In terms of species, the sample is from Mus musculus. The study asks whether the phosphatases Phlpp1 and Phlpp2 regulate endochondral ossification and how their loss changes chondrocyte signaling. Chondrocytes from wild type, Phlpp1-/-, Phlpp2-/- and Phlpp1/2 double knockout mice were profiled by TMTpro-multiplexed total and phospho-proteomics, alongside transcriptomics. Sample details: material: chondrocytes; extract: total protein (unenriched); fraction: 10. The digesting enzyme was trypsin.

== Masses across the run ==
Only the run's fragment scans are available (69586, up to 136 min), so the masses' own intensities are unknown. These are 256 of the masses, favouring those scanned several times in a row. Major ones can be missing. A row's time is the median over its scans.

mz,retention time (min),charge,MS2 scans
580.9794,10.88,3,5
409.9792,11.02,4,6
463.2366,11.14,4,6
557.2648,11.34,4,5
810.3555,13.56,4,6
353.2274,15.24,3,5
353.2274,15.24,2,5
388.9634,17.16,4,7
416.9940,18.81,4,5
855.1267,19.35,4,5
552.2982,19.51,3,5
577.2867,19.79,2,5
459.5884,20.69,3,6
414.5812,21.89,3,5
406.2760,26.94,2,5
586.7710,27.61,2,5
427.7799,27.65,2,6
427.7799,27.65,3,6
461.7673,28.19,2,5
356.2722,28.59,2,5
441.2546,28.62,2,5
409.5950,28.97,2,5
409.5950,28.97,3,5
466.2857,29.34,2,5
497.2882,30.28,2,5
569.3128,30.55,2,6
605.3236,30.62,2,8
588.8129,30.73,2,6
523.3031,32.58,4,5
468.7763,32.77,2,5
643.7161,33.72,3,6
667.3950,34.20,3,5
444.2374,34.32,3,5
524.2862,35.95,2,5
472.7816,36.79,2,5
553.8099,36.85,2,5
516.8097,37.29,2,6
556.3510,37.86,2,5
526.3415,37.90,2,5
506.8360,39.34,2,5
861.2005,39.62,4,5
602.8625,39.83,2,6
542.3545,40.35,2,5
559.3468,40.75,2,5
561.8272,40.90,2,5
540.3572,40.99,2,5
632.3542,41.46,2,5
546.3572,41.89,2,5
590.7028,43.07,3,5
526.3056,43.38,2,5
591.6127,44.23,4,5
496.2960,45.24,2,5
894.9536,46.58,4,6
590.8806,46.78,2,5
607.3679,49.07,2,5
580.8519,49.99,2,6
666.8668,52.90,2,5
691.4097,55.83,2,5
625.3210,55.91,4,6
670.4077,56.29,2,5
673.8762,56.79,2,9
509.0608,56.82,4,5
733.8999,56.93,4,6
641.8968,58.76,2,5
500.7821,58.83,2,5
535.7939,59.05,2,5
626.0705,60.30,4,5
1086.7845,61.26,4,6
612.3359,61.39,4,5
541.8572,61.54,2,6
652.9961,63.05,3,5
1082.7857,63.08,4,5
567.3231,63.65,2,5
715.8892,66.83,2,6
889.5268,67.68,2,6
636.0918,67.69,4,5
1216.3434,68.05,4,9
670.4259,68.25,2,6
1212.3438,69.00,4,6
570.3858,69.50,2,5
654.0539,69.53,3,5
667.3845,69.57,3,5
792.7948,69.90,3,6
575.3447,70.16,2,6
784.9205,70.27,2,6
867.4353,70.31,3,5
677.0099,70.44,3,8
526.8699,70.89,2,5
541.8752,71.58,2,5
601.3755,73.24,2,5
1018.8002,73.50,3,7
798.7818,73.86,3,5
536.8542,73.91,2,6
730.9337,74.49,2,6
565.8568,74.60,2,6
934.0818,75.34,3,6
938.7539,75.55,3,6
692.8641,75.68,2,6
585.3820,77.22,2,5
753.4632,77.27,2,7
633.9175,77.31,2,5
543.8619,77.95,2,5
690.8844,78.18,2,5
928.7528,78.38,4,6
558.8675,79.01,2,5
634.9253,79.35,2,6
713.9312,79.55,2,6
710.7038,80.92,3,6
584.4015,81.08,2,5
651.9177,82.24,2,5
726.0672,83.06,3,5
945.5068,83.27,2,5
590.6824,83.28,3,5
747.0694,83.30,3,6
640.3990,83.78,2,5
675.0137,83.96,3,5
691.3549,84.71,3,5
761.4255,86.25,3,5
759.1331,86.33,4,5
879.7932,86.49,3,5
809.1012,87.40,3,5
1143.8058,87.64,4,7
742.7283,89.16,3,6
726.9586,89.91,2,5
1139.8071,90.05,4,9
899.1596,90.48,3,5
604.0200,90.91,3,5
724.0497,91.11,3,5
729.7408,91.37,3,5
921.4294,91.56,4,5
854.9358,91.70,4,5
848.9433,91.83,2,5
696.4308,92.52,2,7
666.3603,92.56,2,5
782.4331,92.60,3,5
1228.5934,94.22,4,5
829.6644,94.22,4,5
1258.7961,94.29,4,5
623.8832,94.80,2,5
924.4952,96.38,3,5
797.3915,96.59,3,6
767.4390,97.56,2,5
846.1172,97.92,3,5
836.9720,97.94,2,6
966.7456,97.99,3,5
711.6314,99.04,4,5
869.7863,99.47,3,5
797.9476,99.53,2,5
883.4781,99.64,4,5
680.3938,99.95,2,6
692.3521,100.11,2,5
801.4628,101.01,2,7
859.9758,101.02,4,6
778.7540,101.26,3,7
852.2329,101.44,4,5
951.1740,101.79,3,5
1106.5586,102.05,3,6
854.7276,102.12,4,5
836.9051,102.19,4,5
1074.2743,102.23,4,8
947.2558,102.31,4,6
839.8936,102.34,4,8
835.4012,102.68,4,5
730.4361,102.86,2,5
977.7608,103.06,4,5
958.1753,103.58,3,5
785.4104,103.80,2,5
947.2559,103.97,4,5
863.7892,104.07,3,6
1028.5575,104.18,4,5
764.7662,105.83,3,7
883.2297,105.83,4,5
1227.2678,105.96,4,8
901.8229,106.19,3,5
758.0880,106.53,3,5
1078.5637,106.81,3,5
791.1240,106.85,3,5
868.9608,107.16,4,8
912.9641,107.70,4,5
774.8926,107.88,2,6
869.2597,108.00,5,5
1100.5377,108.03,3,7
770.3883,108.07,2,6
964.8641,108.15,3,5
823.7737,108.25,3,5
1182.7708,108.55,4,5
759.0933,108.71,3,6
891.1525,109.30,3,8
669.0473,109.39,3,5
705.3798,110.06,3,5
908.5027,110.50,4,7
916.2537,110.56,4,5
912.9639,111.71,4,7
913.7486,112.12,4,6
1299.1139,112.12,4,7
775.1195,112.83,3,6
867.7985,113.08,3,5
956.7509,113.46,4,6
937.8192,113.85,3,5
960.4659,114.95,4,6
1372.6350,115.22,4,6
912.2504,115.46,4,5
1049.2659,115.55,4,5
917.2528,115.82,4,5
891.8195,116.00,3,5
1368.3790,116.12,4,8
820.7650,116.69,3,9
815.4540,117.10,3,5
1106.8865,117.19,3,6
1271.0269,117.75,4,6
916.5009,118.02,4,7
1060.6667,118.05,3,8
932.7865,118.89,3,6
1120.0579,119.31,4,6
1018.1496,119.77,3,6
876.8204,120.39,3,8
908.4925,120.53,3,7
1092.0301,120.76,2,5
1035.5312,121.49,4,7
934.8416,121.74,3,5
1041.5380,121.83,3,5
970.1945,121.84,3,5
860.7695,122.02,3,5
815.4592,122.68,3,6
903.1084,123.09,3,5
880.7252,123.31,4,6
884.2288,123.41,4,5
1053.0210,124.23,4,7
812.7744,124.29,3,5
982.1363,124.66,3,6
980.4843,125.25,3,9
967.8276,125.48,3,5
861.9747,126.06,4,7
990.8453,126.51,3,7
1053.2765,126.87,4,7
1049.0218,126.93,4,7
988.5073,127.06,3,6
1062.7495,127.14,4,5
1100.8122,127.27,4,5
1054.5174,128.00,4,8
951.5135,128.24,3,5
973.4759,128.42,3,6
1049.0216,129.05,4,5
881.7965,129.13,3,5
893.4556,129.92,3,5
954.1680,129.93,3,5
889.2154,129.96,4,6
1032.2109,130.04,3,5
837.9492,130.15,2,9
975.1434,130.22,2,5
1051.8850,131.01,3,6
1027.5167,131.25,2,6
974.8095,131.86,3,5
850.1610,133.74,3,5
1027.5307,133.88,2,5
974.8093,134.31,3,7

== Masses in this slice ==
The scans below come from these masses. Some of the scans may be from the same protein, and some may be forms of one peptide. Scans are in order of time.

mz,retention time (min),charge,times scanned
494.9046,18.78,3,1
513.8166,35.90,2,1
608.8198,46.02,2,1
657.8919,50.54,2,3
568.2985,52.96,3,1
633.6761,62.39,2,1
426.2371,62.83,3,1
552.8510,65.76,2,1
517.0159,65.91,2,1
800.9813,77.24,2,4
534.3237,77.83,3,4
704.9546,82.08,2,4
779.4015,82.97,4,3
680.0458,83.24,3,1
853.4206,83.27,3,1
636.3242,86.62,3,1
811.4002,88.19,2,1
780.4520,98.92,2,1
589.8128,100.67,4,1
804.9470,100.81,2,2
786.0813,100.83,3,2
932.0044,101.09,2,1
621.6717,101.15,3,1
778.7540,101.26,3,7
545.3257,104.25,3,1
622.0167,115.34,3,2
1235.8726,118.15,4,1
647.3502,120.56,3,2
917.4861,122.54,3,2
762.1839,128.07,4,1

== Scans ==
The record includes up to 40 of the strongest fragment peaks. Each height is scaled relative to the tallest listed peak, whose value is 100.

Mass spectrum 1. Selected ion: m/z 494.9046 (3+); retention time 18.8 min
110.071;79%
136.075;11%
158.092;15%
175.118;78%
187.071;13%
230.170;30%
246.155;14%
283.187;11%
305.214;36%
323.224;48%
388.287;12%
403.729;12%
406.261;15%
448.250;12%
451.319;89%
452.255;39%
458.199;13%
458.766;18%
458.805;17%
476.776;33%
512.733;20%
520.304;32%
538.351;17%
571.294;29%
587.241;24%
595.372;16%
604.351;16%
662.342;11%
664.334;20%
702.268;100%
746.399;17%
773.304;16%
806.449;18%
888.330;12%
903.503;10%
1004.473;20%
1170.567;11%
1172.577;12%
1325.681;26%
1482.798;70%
Fragment assignments:
305.21 intact tag
451.32 y1
458.20 b4
538.35 y2
587.24 b5
595.37 y3
702.27 b6
773.30 b7
888.33 b8
First choice: DRGEEDADGSK(tmtpro)
Assignment confidence: confident, 99%
Source protein: Eukaryotic translation initiation factor 4 gamma 1 (Eif4g1, Q6NZJ6)

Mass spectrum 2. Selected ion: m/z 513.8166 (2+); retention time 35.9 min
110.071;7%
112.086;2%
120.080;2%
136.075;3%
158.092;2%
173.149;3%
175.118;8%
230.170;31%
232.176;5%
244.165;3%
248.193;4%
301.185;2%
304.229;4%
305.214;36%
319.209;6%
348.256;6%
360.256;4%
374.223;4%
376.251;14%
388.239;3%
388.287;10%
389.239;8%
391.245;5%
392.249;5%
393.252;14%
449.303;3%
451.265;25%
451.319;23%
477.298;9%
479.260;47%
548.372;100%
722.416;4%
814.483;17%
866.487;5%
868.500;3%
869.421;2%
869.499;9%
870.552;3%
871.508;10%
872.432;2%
Fragment assignments: none made
First choice: no confident match

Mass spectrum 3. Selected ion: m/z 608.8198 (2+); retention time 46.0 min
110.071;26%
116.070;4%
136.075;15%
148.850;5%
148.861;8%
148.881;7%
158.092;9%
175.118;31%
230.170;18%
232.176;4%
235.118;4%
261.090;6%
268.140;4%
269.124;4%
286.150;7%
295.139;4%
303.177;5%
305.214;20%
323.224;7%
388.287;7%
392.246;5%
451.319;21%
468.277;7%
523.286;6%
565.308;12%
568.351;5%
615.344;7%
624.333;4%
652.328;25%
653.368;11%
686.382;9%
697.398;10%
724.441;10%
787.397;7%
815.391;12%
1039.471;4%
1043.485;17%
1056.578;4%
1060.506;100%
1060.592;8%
Fragment assignments:
136.08 immonium Y
158.09 y1-NH3
175.12 y1
286.15 y2-NH3
303.18 y2
305.21 intact tag
392.25 b1
523.29 b2
565.31 y4
624.33 a3
652.33 b3
787.40 a4
815.39 b4
First choice: (tmtpro)-SMEYVQR
Assignment confidence: confident, 99%
Source protein: Sprouty-related, EVH1 domain-containing protein 1 (Spred1, Q924S8)

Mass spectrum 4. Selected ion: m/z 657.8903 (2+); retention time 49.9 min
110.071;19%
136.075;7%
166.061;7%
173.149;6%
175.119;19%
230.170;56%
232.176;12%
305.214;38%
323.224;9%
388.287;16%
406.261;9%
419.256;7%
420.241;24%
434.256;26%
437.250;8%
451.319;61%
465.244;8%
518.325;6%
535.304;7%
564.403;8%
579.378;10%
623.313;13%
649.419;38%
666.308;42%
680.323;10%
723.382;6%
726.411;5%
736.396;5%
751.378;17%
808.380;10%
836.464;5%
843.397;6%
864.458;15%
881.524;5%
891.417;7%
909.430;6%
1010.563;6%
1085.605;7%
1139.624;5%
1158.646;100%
Fragment assignments:
305.21 intact tag
419.26 b2
451.32 y1
518.33 b3
726.41 y4
836.46 a7
864.46 b7
First choice: (tmtpro)-GGVASGMK(tmtpro)
Assignment confidence: likely, 80%
Other possibilities: (tmtpro)-TGC(cam)IGAK(tmtpro) [unlikely, 5%]
Different peptides fit this precursor.
Source protein: Villin-1 (Vil1, Q62468) (or a close relative), if the peptide is right

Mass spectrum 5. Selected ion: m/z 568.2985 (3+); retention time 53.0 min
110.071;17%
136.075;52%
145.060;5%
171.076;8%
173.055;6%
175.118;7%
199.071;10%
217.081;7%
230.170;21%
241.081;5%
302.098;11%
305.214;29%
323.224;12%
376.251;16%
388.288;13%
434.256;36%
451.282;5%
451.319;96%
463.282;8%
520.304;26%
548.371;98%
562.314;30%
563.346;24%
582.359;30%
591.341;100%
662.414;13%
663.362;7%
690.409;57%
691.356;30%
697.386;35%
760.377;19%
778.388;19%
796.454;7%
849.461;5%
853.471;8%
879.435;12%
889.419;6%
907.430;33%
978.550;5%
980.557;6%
Fragment assignments:
305.21 intact tag
434.26 b1
451.32 y1
562.31 b2
582.36 y2
663.36 a3
691.36 b3
697.39 y3
760.38 b4-H2O
778.39 b4
796.45 y4
879.44 a5
889.42 b5-H2O
907.43 b5
First choice: (tmtpro)-EQESEVDMK(tmtpro)
Assignment confidence: confident, 99%
Source protein: NADH dehydrogenase [ubiquinone] iron-sulfur protein 8, mitochondrial (Ndufs8, Q8K3J1)

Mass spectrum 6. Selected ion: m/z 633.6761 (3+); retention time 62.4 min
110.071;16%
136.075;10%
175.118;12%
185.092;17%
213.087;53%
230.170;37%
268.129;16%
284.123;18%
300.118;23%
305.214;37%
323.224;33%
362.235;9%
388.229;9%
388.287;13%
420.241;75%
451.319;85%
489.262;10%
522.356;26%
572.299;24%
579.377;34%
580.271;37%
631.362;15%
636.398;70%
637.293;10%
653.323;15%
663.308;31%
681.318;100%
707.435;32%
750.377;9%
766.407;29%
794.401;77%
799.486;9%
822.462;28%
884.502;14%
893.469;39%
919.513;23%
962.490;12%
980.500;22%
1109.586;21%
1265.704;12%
Fragment assignments:
185.09 int. SP
213.09 int. PD
284.12 int. PDA
300.12 int. SPD
305.21 intact tag
420.24 b1
451.32 y1
522.36 y2
579.38 y3
580.27 b2
636.40 y4
653.32 a3
663.31 b3-H2O
681.32 b3
707.44 y5
766.41 a4
794.40 b4
822.46 y6
893.47 b5
919.51 y7
962.49 b6-H2O
980.50 b6
First choice: (tmtpro)-N(deam)C(cam)TIVSPDAGGAK(tmtpro)
Assignment confidence: confident, 99%
Source protein: Ribose-phosphate pyrophosphokinase 1 (Prps1, Q9D7G0)

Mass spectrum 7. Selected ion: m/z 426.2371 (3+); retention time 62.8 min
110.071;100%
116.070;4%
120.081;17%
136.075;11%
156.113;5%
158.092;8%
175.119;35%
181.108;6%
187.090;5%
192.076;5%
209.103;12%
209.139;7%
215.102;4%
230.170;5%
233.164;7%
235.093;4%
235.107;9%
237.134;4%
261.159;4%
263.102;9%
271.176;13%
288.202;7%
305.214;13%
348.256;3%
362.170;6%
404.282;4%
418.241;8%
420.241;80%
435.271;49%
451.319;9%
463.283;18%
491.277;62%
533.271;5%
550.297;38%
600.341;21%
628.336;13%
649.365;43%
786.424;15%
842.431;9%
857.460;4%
Fragment assignments:
110.07 immonium H
120.08 immonium F
158.09 y1-NH3
175.12 y1
181.11 int. AH-CO
209.10 int. AH
209.14 int. HV-CO
215.10 int. VD
233.16 int. FL-CO
235.11 int. DF-CO
237.13 int. HV
261.16 int. FL
263.10 int. DF
271.18 y2-NH3
288.20 y2
305.21 intact tag
362.17 int. VDF
418.24 y3-NH3
420.24 b1
435.27 y3
463.28 a2
491.28 b2
533.27 y4-NH3
550.30 y4
600.34 a3
628.34 b3
649.37 y5
786.42 y6
842.43 b5
857.46 y7
First choice: (tmtpro)-DAHVDFLR
Assignment confidence: confident, 99%
Source protein: Integrator complex subunit 13 (IntS13, Q8QZV7)

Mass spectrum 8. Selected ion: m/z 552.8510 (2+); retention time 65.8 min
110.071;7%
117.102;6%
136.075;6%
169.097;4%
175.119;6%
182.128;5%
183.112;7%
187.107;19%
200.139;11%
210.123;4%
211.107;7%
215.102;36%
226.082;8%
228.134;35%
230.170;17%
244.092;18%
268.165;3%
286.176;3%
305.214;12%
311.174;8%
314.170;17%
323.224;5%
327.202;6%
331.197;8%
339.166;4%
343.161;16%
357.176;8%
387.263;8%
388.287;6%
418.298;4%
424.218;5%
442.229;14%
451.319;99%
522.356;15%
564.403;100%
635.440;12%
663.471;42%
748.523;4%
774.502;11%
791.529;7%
Fragment assignments:
187.11 a2
200.14 int. VQ-CO
215.10 b2
228.13 int. VQ
286.18 a3
305.21 intact tag
314.17 b3
327.20 int. VQV
343.16 int. DVQ
424.22 b4-H2O
442.23 b4
451.32 y1
564.40 y2
663.47 y3
774.50 y4-NH3
791.53 y4
First choice: VDVQVLK(tmtpro)
Assignment confidence: confident, 98%
Source protein: Eukaryotic translation initiation factor 4 gamma 1 (Eif4g1, Q6NZJ6)

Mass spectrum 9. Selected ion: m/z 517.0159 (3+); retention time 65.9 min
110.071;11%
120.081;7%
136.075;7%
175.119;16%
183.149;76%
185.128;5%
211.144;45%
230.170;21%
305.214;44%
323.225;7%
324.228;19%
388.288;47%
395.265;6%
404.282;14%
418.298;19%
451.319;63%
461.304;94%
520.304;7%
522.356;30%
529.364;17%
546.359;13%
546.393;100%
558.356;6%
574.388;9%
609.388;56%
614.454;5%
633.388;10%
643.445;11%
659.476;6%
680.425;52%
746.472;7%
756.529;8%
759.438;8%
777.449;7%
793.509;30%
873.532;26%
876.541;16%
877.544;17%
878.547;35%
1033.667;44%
Fragment assignments:
305.21 intact tag
324.23 int. PIL
395.27 int. PILA
451.32 y1
522.36 y2
529.36 b2-NH3
546.39 b2
609.39 y3
643.45 b3
680.43 y4
756.53 b4
793.51 y5
First choice: LK(tmtpro)PILASAK(tmtpro)
Assignment confidence: confident, 99%
Source protein: Lysyl oxidase homolog 4 (Loxl4, Q924C6)

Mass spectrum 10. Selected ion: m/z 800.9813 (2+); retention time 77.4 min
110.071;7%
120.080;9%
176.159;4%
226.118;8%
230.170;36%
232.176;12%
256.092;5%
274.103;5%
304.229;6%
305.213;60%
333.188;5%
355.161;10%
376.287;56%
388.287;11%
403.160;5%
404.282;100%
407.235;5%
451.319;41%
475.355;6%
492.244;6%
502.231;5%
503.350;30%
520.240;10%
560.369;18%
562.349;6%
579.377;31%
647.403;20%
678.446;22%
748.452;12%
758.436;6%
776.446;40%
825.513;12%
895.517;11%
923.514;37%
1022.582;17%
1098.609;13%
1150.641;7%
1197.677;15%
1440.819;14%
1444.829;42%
Fragment assignments:
120.08 immonium F
256.09 int. GSE-H2O
274.10 int. GSE
305.21 intact tag
376.29 a1
404.28 b1
451.32 y1
475.36 a2
503.35 b2
560.37 b3
562.35 y2-NH3
579.38 y2
647.40 b4
678.45 y3
748.45 a5
758.44 b5-H2O
776.45 b5
825.51 y4
895.52 a6
923.51 b6
1022.58 b7
1098.61 y7
1150.64 b8
1197.68 y8
First choice: (tmtpro)-VVGSEFVQK(tmtpro)
Assignment confidence: confident, 99%
Source protein: 26S proteasome regulatory subunit 6B (Psmc4, P54775)

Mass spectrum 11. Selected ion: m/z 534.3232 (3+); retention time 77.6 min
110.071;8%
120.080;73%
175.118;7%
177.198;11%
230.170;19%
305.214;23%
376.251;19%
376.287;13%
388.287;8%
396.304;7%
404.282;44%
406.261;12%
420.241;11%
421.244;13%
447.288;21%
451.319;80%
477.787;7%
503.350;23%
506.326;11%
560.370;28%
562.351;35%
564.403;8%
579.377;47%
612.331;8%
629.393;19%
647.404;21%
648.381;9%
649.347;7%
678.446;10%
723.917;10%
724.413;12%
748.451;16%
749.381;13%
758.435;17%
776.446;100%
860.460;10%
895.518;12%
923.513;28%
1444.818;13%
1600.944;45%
The same neutral mass as scan 10, at another charge and at about the same time. Shared peaks include that scan's b2, b3, b4, b5, b6, y1, y2 and y3.
Fragment assignments:
120.08 immonium F
305.21 intact tag
376.29 a1
404.28 b1
451.32 y1
503.35 b2
560.37 b3
562.35 y2-NH3
579.38 y2
629.39 b4-H2O
647.40 b4
678.45 y3
748.45 a5
758.44 b5-H2O
776.45 b5
895.52 a6
923.51 b6
1600.94 precursor
First choice: (tmtpro)-VVGSEFVQK(tmtpro)
Assignment confidence: confident, 99%
Source protein: 26S proteasome regulatory subunit 6B (Psmc4, P54775)

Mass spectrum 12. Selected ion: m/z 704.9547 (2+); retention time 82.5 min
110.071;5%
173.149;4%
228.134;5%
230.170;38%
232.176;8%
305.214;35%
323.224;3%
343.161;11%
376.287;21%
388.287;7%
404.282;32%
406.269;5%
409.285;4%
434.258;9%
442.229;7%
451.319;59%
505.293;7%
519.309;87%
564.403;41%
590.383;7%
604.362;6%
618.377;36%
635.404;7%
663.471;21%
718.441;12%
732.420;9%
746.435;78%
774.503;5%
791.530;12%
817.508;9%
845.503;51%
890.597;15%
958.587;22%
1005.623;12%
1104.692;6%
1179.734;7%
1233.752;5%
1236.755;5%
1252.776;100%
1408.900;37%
Relative to scan 8, the neutral mass is about 304.21 Da heavier. Shared peaks include scan 8's y1, y2, y3 and y4. Shifted by that mass: that scan's b2 to 519.31, b3 to 618.38, b4 to 746.44.
Fragment assignments:
228.13 int. VQ
305.21 intact tag
343.16 int. DVQ
376.29 a1
404.28 b1
442.23 int. DVQV
451.32 y1
519.31 b2
564.40 y2
590.38 a3
618.38 b3
663.47 y3
718.44 a4
746.44 b4
774.50 y4-NH3
791.53 y4
817.51 a5
845.50 b5
890.60 y5
958.59 b6
1005.62 y6
1408.90 precursor
First choice: (tmtpro)-VDVQVLK(tmtpro)
Assignment confidence: probable, 90%
Source protein: Eukaryotic translation initiation factor 4 gamma 1 (Eif4g1, Q6NZJ6)

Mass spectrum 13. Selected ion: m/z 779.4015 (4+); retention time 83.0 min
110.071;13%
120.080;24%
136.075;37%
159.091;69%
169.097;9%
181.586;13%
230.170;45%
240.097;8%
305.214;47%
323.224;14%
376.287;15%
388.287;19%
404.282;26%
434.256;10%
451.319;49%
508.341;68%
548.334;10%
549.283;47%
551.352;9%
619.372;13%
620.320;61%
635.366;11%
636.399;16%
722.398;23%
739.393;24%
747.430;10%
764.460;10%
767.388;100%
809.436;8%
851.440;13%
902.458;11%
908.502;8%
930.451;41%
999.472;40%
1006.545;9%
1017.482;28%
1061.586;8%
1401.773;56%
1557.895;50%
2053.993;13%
Fragment assignments:
120.08 immonium F
136.08 immonium Y
159.09 immonium W
169.10 int. PA
305.21 intact tag
434.26 b1
451.32 y1
508.34 y2
548.33 int. K(tmtpro)D
549.28 b2
619.37 y3-NH3
620.32 b3
635.37 int. SK(tmtpro)D
636.40 y3
722.40 int. SSK(tmtpro)D
739.39 a4
747.43 y4-NH3
764.46 y4
767.39 b4
902.46 a5
930.45 b5
999.47 b6-H2O
1017.48 b6
1061.59 y7
2053.99 b12
First choice: (tmtpro)-EDAFYSWESSK(tmtpro)DPAEQQGK(tmtpro)
Assignment confidence: confident, 99%
Source protein: Eukaryotic translation initiation factor 4 gamma 1 (Eif4g1, Q6NZJ6)

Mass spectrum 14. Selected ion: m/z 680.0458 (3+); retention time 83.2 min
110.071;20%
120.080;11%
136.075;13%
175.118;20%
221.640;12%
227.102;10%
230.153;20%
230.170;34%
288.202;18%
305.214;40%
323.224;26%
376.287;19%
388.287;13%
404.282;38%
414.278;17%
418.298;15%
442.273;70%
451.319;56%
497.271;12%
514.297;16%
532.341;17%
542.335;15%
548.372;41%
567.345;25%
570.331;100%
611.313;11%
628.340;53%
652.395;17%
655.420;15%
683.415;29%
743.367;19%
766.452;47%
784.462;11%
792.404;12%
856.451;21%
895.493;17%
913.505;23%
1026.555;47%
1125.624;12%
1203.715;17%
Fragment assignments:
110.07 immonium H
175.12 y1
221.64 b1 2+
227.10 int. PE
288.20 y2
305.21 intact tag
414.28 a1
442.27 b1
497.27 y4-NH3
514.30 y4
542.34 a2
570.33 b2
611.31 y5-NH3
628.34 y5
655.42 a3
683.42 b3
743.37 y6
766.45 b4-H2O
784.46 b4
856.45 y7
895.49 b5-H2O
913.51 b5
1026.56 y9
1125.62 y10
First choice: (tmtpro)-HQLTEVGLLDNPELR
Assignment confidence: confident, 99%
Source protein: F-box only protein 22 (Fbxo22, Q78JE5)

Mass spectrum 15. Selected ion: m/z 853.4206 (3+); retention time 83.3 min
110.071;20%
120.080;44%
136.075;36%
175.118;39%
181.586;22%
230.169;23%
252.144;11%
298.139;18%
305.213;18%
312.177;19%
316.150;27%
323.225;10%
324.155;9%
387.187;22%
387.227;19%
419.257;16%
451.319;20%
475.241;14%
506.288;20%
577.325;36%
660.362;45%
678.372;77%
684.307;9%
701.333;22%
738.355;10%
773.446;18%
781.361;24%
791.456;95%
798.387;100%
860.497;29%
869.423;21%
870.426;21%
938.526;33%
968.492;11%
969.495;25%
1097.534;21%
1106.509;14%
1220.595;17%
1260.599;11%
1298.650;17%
Fragment assignments:
110.07 immonium H
120.08 immonium F
136.08 immonium Y
175.12 y1
305.21 intact tag
312.18 y2
324.16 int. PPE
419.26 b1
475.24 y3
506.29 b2
577.33 b3
660.36 b4-H2O
678.37 b4
684.31 y5-NH3
701.33 y5
773.45 b5-H2O
781.36 y6-NH3
791.46 b5
798.39 y6
869.42 y7
870.43 y7 M+1
938.53 b6
968.49 y8
1097.53 y9
1260.60 y10
1298.65 b10
First choice: (tmtpro)-NSATLFSASDYEVAPPEYHR
Assignment confidence: confident, 99%
Source protein: Mortality factor 4-like protein 1 (Morf4l1, P60762)

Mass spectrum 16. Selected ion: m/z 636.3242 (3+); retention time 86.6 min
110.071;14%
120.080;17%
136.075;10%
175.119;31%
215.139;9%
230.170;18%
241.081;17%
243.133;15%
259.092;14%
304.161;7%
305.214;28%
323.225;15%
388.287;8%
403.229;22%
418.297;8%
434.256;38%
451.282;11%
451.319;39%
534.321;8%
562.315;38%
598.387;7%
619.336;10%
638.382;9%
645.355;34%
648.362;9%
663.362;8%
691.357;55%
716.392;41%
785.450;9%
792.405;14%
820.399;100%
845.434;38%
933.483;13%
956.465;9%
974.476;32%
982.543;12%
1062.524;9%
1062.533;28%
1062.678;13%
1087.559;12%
Fragment assignments:
175.12 y1
215.14 int. EL-CO
241.08 int. EE-H2O
243.13 int. EL
259.09 int. EE
304.16 y2
305.21 intact tag
403.23 y3
434.26 b1
534.32 a2
562.32 b2
645.36 y5
663.36 a3
691.36 b3
716.39 y6
792.41 a4
820.40 b4
845.43 y7
933.48 b5
956.47 y8-H2O
974.48 y8
1062.52 b6
1087.56 y9
First choice: (tmtpro)-EQEELEEALEVER
Assignment confidence: confident, 99%
Source protein: CDK-activating kinase assembly factor MAT1 (Mnat1, P51949)

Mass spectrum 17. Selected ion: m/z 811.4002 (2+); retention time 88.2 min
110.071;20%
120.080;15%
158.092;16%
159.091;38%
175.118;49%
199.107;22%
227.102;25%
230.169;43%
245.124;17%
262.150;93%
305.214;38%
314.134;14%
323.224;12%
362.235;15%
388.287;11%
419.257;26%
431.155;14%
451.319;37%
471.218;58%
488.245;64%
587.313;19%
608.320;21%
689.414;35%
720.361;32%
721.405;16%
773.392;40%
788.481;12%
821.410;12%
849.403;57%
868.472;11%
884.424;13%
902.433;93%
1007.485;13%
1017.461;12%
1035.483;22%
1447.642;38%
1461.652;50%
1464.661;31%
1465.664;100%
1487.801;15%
Fragment assignments:
158.09 y1-NH3
159.09 immonium W
175.12 y1
199.11 int. PE-CO
227.10 int. PE
245.12 y2-NH3
262.15 y2
305.21 intact tag
314.13 int. PES
419.26 b1
431.16 int. WDE
471.22 y4-NH3
488.25 y4
587.31 y5
720.36 b3
773.39 y6
821.41 a4
849.40 b4
884.42 y7-H2O
902.43 y7
1007.49 a5
1017.46 y8
1035.48 b5
First choice: (tmtpro)-NWDEWVPESR
Assignment confidence: confident, 99%
Source protein: a variant or close relative of Mortality factor 4-like protein 1 (Morf4l1, P60762)

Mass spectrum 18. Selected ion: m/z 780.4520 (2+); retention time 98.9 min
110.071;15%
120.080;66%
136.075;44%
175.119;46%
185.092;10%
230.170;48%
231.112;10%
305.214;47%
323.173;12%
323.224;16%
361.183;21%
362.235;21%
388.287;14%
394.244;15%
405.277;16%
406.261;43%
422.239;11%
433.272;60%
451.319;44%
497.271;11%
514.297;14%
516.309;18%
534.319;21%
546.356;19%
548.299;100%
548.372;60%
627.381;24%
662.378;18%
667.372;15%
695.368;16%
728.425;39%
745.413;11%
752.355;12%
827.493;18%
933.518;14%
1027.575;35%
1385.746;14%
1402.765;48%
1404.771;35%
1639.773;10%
Fragment assignments:
175.12 y1
305.21 intact tag
497.27 y4-NH3
514.30 y4
627.38 y5
933.52 b6
1027.58 y9
First choice: (tmtpro)-IDASLEIPLER
Assignment confidence: probable, 90%
Source protein: Integrator complex subunit 13 (IntS13, Q8QZV7)

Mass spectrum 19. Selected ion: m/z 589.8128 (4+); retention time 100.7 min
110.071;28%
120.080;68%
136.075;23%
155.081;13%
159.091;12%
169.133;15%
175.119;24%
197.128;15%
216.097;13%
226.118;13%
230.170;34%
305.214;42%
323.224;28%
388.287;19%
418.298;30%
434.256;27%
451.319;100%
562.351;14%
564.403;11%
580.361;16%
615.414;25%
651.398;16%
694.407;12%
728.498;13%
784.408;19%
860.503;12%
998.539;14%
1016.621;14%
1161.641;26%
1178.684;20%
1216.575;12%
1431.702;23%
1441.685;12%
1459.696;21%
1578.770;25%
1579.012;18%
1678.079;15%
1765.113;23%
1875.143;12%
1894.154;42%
Fragment assignments:
120.08 immonium F
305.21 intact tag
434.26 b1
451.32 y1
562.35 y2-H2O
580.36 y2
651.40 y3
694.41 b3
1216.58 b8
1431.70 a11
1441.69 b11-H2O
1459.70 b11
First choice: (tmtpro)-EFLAEGQDVGSFVAEK(tmtpro) with a sodium ion in place of a proton (+21.982 Da) (unlocalised)
Assignment confidence: possible, 40%
Source protein: Eukaryotic translation initiation factor 4 gamma 1 (Eif4g1, Q6NZJ6), if the peptide is right

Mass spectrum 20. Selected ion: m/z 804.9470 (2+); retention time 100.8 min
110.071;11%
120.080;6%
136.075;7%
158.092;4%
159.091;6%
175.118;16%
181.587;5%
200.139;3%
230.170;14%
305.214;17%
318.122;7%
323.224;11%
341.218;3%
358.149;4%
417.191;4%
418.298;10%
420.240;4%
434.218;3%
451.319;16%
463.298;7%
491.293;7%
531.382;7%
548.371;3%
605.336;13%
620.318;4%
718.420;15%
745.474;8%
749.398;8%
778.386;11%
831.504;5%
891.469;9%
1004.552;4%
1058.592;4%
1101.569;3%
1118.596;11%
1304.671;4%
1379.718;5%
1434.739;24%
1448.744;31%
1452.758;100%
Fragment assignments:
158.09 y1-NH3
159.09 immonium W
175.12 y1
305.21 intact tag
318.12 y2-NH3
341.22 int. NLI
417.19 y3-NH3
434.22 y3
463.30 a1
491.29 b1
605.34 b2
620.32 y5
718.42 b3
778.39 y7
831.50 b4
891.47 y8
1004.55 y9
1058.59 b7-H2O
1101.57 y10-NH3
1118.60 y10
First choice: (tmtpro)-WNLISASVVC(cam)R
Assignment confidence: confident, 99%
Source protein: Lysyl oxidase homolog 4 (Loxl4, Q924C6)

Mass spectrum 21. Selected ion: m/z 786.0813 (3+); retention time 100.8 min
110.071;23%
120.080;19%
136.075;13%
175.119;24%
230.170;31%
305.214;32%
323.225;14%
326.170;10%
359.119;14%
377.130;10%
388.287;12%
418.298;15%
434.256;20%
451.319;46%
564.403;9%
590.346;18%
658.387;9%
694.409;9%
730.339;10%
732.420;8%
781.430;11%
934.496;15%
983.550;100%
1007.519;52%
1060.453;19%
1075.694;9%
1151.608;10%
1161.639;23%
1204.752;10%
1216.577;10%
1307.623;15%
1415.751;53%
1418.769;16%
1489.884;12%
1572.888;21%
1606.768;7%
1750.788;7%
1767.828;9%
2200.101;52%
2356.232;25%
Fragment assignments:
120.08 immonium F
305.21 intact tag
434.26 b1
451.32 y1
694.41 b3
1216.58 b8
1606.77 b12
2356.23 precursor
First choice: (tmtpro)-EFLAEGQDVGSFVAEK(tmtpro) with a sodium ion in place of a proton (+21.982 Da); the site is not settled
Assignment confidence: possible, 40%
Source protein: Eukaryotic translation initiation factor 4 gamma 1 (Eif4g1, Q6NZJ6), if the peptide is right

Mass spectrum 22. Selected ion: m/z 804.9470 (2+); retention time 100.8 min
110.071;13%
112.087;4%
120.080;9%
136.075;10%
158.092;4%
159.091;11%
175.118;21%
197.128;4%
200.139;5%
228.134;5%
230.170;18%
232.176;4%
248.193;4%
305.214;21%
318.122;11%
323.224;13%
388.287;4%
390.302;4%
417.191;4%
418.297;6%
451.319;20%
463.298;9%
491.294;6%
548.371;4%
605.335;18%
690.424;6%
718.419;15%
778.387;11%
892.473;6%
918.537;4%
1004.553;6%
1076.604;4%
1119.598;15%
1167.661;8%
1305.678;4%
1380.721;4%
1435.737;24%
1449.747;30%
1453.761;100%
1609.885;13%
The same precursor as scan 20 and at about the same time. Shared peaks include scan 20's b1, b2, b3, y1, y7 and y9.
Fragment assignments:
112.09 immonium R-NH3
158.09 y1-NH3
159.09 immonium W
175.12 y1
305.21 intact tag
318.12 y2-NH3
417.19 y3-NH3
463.30 a1
491.29 b1
605.34 b2
690.42 a3
718.42 b3
778.39 y7
918.54 b5
1004.55 y9
1076.60 b7
First choice: (tmtpro)-WNLISASVVC(cam)R
Assignment confidence: confident, 99%
Source protein: Lysyl oxidase homolog 4 (Loxl4, Q924C6)

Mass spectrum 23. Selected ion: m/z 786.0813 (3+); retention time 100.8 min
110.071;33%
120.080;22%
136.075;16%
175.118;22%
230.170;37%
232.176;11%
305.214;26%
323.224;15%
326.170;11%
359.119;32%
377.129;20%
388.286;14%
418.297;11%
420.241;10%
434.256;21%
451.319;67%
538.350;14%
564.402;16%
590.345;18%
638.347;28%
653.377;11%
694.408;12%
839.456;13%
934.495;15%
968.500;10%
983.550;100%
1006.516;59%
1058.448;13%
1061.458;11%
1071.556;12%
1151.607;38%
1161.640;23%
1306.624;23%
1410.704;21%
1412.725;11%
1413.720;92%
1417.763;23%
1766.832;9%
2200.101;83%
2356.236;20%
Fragment assignments:
120.08 immonium F
305.21 intact tag
434.26 b1
451.32 y1
694.41 b3
2356.24 precursor
First choice: (tmtpro)-EFLAEGQDVGSFVAEK(tmtpro) with a sodium ion in place of a proton (+21.982 Da); the site is not settled
Assignment confidence: unlikely, 30%
Source protein: Eukaryotic translation initiation factor 4 gamma 1 (Eif4g1, Q6NZJ6), if the peptide is right

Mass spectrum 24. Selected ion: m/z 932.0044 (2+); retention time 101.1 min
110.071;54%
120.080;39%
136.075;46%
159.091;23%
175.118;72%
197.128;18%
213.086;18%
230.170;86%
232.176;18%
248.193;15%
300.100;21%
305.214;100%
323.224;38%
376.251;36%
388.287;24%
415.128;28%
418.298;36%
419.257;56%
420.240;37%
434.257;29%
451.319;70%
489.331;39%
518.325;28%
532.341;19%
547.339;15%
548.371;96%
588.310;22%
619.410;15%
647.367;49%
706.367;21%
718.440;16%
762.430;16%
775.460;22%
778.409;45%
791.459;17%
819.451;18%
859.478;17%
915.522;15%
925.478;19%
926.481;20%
Fragment assignments:
120.08 immonium F
305.21 intact tag
419.26 b1
451.32 y1
518.33 b2
647.37 b3
778.41 b4
925.48 b5
926.48 b5 M+1
First choice: (tmtpro)-NVEMFMNIEK(tmtpro)
Assignment confidence: confident, 99%
Source protein: SWI/SNF complex subunit SMARCC1 (Smarcc1, P97496)

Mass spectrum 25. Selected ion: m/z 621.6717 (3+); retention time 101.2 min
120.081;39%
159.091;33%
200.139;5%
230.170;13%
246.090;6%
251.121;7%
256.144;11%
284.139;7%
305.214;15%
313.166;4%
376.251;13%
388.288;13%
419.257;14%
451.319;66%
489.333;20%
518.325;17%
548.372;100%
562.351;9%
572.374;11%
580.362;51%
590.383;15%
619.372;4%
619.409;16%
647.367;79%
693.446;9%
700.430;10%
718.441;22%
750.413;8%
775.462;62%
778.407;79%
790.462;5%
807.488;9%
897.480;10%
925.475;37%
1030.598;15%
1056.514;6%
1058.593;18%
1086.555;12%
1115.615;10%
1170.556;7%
Same neutral mass as scan 24, in a different charge state and at about the same time. Shared peaks include scan 24's b1, b2, b3, b4, b5 and y1.
Fragment assignments:
120.08 immonium F
246.09 int. MN
305.21 intact tag
419.26 b1
451.32 y1
518.33 b2
562.35 y2-H2O
580.36 y2
619.37 a3
647.37 b3
693.45 y3
750.41 a4
778.41 b4
790.46 y4-NH3
807.49 y4
897.48 a5
925.48 b5
1056.51 b6
1170.56 b7
First choice: (tmtpro)-NVEMFMNIEK(tmtpro)
Assignment confidence: confident, 99%
Source protein: SWI/SNF complex subunit SMARCC1 (Smarcc1, P97496)
Apparently also in the isolation window: (tmtpro)-ALTQGPWWAPK(tmtpro) (3+), giving b2 489.33, y2 548.37, b3 590.38, y3 619.41, b4 718.44, b5 775.46, b7 1058.59

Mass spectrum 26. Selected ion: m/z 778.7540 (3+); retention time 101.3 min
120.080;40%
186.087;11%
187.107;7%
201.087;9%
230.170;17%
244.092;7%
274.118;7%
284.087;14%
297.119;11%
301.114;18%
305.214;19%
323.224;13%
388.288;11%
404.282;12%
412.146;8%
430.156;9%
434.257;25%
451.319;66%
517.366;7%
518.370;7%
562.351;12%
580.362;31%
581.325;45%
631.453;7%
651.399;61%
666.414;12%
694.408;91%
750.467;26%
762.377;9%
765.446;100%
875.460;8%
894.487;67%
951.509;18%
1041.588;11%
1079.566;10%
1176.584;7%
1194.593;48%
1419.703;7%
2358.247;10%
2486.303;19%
Fragment assignments:
120.08 immonium F
186.09 int. GQ
201.09 int. AE
244.09 int. QD
301.11 int. GQD
305.21 intact tag
430.16 int. EGQD
434.26 b1
451.32 y1
562.35 y2-H2O
580.36 y2
581.33 b2
651.40 y3
666.41 a3
694.41 b3
750.47 y4
765.45 b4
894.49 b5
951.51 b6
1041.59 y7
1079.57 b7
1176.58 b8-H2O
1194.59 b8
1419.70 b11-H2O
First choice: (tmtpro)-EFLAEGQDVGSFVAEK(tmtpro)
Assignment confidence: confident, 99%
Source protein: Eukaryotic translation initiation factor 4 gamma 1 (Eif4g1, Q6NZJ6)

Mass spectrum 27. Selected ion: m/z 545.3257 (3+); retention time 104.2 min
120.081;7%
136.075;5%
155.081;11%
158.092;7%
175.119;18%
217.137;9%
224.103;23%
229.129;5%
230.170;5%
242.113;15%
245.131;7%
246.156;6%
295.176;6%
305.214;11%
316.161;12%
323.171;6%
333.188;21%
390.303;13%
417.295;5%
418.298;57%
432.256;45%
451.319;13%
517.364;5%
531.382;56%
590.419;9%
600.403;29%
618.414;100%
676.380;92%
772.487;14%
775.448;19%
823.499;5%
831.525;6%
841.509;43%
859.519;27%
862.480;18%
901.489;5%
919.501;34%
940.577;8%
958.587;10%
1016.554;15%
Fragment assignments:
155.08 int. PG
158.09 y1-NH3
175.12 y1
217.14 int. ML-CO
224.10 int. SPG-H2O
229.13 y2-NH3
242.11 int. SPG
245.13 int. ML
246.16 y2
305.21 intact tag
316.16 y3-NH3
333.19 y3
390.30 a1
418.30 b1
432.26 y4
531.38 b2
590.42 a3
600.40 b3-H2O
618.41 b3
676.38 y6
772.49 b5
775.45 y7
831.53 a6
841.51 b6-H2O
859.52 b6
862.48 y8
901.49 y9-H2O
919.50 y9
940.58 b7-H2O
958.59 b7
1016.55 y10
First choice: (tmtpro)-LLSPGSVMLVSAR
Assignment confidence: confident, 99%
Source protein: Sepiapterin reductase (Spr, Q64105)

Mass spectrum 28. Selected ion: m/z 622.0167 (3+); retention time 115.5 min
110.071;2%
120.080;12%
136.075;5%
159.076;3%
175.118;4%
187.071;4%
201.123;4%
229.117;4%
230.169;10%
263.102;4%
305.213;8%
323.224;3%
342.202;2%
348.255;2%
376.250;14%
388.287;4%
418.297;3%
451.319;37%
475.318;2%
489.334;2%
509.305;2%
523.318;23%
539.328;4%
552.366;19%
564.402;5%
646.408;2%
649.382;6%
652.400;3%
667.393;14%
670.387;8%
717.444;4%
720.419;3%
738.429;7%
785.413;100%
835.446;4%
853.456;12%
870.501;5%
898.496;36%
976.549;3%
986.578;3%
Fragment assignments:
120.08 immonium F
159.08 int. DA-CO
187.07 int. DA
201.12 int. DL-CO
229.12 int. DL
263.10 int. FD
305.21 intact tag
342.20 int. DLI
348.26 a1
376.25 b1
451.32 y1
523.32 b2
552.37 y2
649.38 y3-H2O
667.39 y3
670.39 b3
720.42 y4-H2O
738.43 y4
785.41 b4
835.45 y5-H2O
853.46 y5
870.50 a5
898.50 b5
First choice: (tmtpro)-AFFDLIDADTK(tmtpro)
Assignment confidence: confident, 99%
Source protein: GPI inositol-deacylase (Pgap1, Q3UUQ7)

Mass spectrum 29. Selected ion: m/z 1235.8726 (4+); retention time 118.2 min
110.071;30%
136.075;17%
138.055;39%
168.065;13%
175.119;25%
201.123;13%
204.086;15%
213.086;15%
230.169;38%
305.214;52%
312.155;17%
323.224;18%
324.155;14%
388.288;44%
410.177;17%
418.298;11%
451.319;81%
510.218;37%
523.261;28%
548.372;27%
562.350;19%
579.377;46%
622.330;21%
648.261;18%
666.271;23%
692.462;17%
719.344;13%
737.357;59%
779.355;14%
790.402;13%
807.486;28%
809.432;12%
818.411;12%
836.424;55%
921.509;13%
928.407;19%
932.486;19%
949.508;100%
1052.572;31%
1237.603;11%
Fragment assignments:
110.07 immonium H
136.08 immonium Y
201.12 int. SI
213.09 int. PD
305.21 intact tag
312.16 int. PDV
324.16 int. PPE
410.18 b4
451.32 y1
510.22 int. PPEAD
523.26 b5
562.35 y2-NH3
579.38 y2
622.33 b6
692.46 y3
719.34 b7-H2O
737.36 b7
807.49 y4
818.41 b8-H2O
836.42 b8
921.51 y5-NH3
932.49 b9-NH3
949.51 b9
1052.57 y7
First choice: HSNALVDVLPPEADSSIMMLTSDQK(tmtpro)PDVMYADIGGMDIQK(tmtpro)
Assignment confidence: probable, 90%
Source protein: 26S proteasome regulatory subunit 6B (Psmc4, P54775)

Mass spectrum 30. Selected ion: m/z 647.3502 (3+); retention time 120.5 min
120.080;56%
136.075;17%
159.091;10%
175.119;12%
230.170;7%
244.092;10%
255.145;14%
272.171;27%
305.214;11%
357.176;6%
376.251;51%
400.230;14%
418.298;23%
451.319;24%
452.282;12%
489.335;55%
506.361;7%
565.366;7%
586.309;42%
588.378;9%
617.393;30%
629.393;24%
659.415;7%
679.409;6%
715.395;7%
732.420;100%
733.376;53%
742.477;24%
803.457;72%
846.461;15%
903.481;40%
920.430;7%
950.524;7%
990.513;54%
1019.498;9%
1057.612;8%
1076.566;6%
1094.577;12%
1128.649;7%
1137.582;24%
Fragment assignments:
120.08 immonium F
159.09 immonium W
175.12 y1
244.09 int. QD
255.15 y2-NH3
272.17 y2
305.21 intact tag
357.18 int. LQD
376.25 b1
400.23 y3
489.34 b2
586.31 y4
617.39 b3
715.40 b4-NH3
732.42 b4
733.38 y5
803.46 b5
846.46 y6
903.48 y7
950.52 b6
990.51 y8
1076.57 b8-H2O
1094.58 b8
1137.58 y9
First choice: (tmtpro)-ALQDAFSGLFWQPR
Assignment confidence: confident, 99%
Source protein: CDK-activating kinase assembly factor MAT1 (Mnat1, P51949)
Apparently also in the isolation window: (tmtpro)-IPNIYAIGDVVAGPMLAHK(tmtpro) (4+), giving y1 451.32, y2 588.38, b3 629.39, y3 659.42, b4 742.48, y7 1057.61, y8 1128.65

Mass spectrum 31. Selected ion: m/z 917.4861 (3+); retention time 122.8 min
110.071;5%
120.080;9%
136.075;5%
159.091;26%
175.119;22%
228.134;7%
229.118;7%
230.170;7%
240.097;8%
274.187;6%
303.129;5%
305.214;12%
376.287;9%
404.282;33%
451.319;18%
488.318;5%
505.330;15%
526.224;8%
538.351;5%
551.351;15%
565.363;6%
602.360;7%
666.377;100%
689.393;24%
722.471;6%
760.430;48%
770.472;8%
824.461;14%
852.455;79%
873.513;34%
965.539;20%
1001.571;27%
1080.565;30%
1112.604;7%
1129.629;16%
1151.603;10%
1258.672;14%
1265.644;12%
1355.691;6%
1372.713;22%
Fragment assignments:
120.08 immonium F
159.09 immonium W
175.12 y1
228.13 int. NL
229.12 int. ID
274.19 y2
303.13 int. SNT
305.21 intact tag
376.29 a1
404.28 b1
488.32 y4
551.35 b2
602.36 y5
666.38 b3
689.39 y6
760.43 y7
824.46 a4
852.46 b4
873.51 y8
965.54 b5
1001.57 y9
1080.57 b6
1112.60 y10-NH3
1129.63 y10
1151.60 b7
1258.67 y11
1265.64 b8
1355.69 y12-NH3
1372.71 y12
First choice: (tmtpro)-VFDWIDANLNEQQIASNTLVR
Assignment confidence: confident, 99%
Source protein: Eukaryotic translation initiation factor 4 gamma 1 (Eif4g1, Q6NZJ6)

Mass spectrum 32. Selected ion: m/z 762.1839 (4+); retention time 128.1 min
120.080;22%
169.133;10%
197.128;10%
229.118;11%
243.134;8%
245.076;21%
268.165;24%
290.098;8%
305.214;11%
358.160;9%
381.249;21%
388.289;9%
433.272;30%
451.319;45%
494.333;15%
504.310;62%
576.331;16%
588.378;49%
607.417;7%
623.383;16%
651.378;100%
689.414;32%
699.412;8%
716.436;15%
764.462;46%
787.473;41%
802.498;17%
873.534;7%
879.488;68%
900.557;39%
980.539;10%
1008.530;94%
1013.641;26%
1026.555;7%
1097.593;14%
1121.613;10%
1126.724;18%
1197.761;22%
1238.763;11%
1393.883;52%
Fragment assignments:
120.08 immonium F
169.13 int. PV-CO
197.13 int. PV
229.12 int. LD
243.13 int. EL
245.08 int. DE
268.17 int. PVA
290.10 int. SSD
305.21 intact tag
358.16 int. LDE
381.25 int. LPVA
433.27 b1
451.32 y1
494.33 int. PVALL
504.31 b2
588.38 y2
607.42 int. PVALLL
623.38 a3
651.38 b3
699.41 y3-NH3
716.44 y3
764.46 b4
787.47 y4
802.50 y12-H2O 2+
879.49 b5
900.56 y5
980.54 a6
1008.53 b6
1013.64 y6
1121.61 b7
1126.72 y7
1197.76 y8
1393.88 y10
First choice: (tmtpro)-QAFLDELESSDLPVALLLAQHK(tmtpro)
Assignment confidence: confident, 99%
Source protein: CDK-activating kinase assembly factor MAT1 (Mnat1, P51949)

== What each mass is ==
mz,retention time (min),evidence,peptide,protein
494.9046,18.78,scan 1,DRGEEDADGSK(tmtpro),Eif4g1
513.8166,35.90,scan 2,unknown,-
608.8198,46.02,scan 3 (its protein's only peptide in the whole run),(tmtpro)-SMEYVQR,Spred1 (rests on one peptide)
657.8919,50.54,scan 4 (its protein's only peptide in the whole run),(tmtpro)-GGVASGMK(tmtpro) (uncertain),"Vil1 (or a close relative), if the peptide is right (rests on one peptide)"
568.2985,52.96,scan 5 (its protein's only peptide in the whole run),(tmtpro)-EQESEVDMK(tmtpro),Ndufs8 (rests on one peptide)
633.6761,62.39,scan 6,(tmtpro)-N(deam)C(cam)TIVSPDAGGAK(tmtpro),Prps1
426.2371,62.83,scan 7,(tmtpro)-DAHVDFLR,IntS13
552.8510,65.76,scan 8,VDVQVLK(tmtpro),Eif4g1
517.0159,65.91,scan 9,LK(tmtpro)PILASAK(tmtpro),Loxl4
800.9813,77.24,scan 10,(tmtpro)-VVGSEFVQK(tmtpro),Psmc4
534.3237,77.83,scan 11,(tmtpro)-VVGSEFVQK(tmtpro),Psmc4
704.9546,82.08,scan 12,(tmtpro)-VDVQVLK(tmtpro),Eif4g1
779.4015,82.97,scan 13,(tmtpro)-EDAFYSWESSK(tmtpro)DPAEQQGK(tmtpro),Eif4g1
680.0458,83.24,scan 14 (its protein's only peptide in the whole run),(tmtpro)-HQLTEVGLLDNPELR,Fbxo22 (rests on one peptide)
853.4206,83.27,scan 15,(tmtpro)-NSATLFSASDYEVAPPEYHR,Morf4l1
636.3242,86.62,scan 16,(tmtpro)-EQEELEEALEVER,Mnat1
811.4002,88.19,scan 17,(tmtpro)-NWDEWVPESR,a variant or close relative of Morf4l1
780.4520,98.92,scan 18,(tmtpro)-IDASLEIPLER,IntS13
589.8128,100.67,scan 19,(tmtpro)-EFLAEGQDVGSFVAEK(tmtpro) with a sodium ion in place of a proton (+21.982 Da) (unlocalised) (only a guess),"Eif4g1, if the peptide is right"
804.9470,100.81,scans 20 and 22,(tmtpro)-WNLISASVVC(cam)R,Loxl4
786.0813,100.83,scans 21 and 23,"(tmtpro)-EFLAEGQDVGSFVAEK(tmtpro) plus a sodium ion in place of a proton (+21.982 Da), site not determined (only a guess)","Eif4g1, if the peptide is right"
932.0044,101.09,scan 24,(tmtpro)-NVEMFMNIEK(tmtpro),Smarcc1
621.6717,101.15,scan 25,(tmtpro)-NVEMFMNIEK(tmtpro),Smarcc1
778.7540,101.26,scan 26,(tmtpro)-EFLAEGQDVGSFVAEK(tmtpro),Eif4g1
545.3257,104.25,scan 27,(tmtpro)-LLSPGSVMLVSAR,Spr
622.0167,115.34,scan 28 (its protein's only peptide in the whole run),(tmtpro)-AFFDLIDADTK(tmtpro),Pgap1 (rests on one peptide)
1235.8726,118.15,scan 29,HSNALVDVLPPEADSSIMMLTSDQK(tmtpro)PDVMYADIGGMDIQK(tmtpro),Psmc4
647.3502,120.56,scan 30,(tmtpro)-ALQDAFSGLFWQPR,Mnat1
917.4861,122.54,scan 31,(tmtpro)-VFDWIDANLNEQQIASNTLVR,Eif4g1
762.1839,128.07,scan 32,(tmtpro)-QAFLDELESSDLPVALLLAQHK(tmtpro),Mnat1

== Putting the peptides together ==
- Scans 1, 8, 12, 13, 26 and 31: 5 peptides of Eukaryotic translation initiation factor 4 gamma 1 (Eif4g1, Q6NZJ6). These scans cover residues 750-760, 1405-1420, 1460-1480, 1499-1505 and 1557-1575 of its 1600 residues. Scans 19, 21 and 23 may belong here too.
- Scans 7 and 18: 2 peptides of Integrator complex subunit 13 (IntS13, Q8QZV7). These scans cover residues 288-295 and 437-447 of its 732 residues.
- Scans 9, 20 and 22: 2 peptides of Lysyl oxidase homolog 4 (Loxl4, Q924C6). These scans cover residues 162-170 and 341-351 of its 757 residues.
- Scans 10, 11 and 29: 2 peptides of 26S proteasome regulatory subunit 6B (Psmc4, P54775). These scans cover residues 135-174 and 230-238 of its 418 residues.
- Scans 15 and 17: 2 peptides of Mortality factor 4-like protein 1 (Morf4l1, P60762) or of its close relatives.
- Scans 16, 30 and 32: 3 peptides of CDK-activating kinase assembly factor MAT1 (Mnat1, P51949). These scans cover residues 143-155, 181-202 and 296-309 of its 309 residues.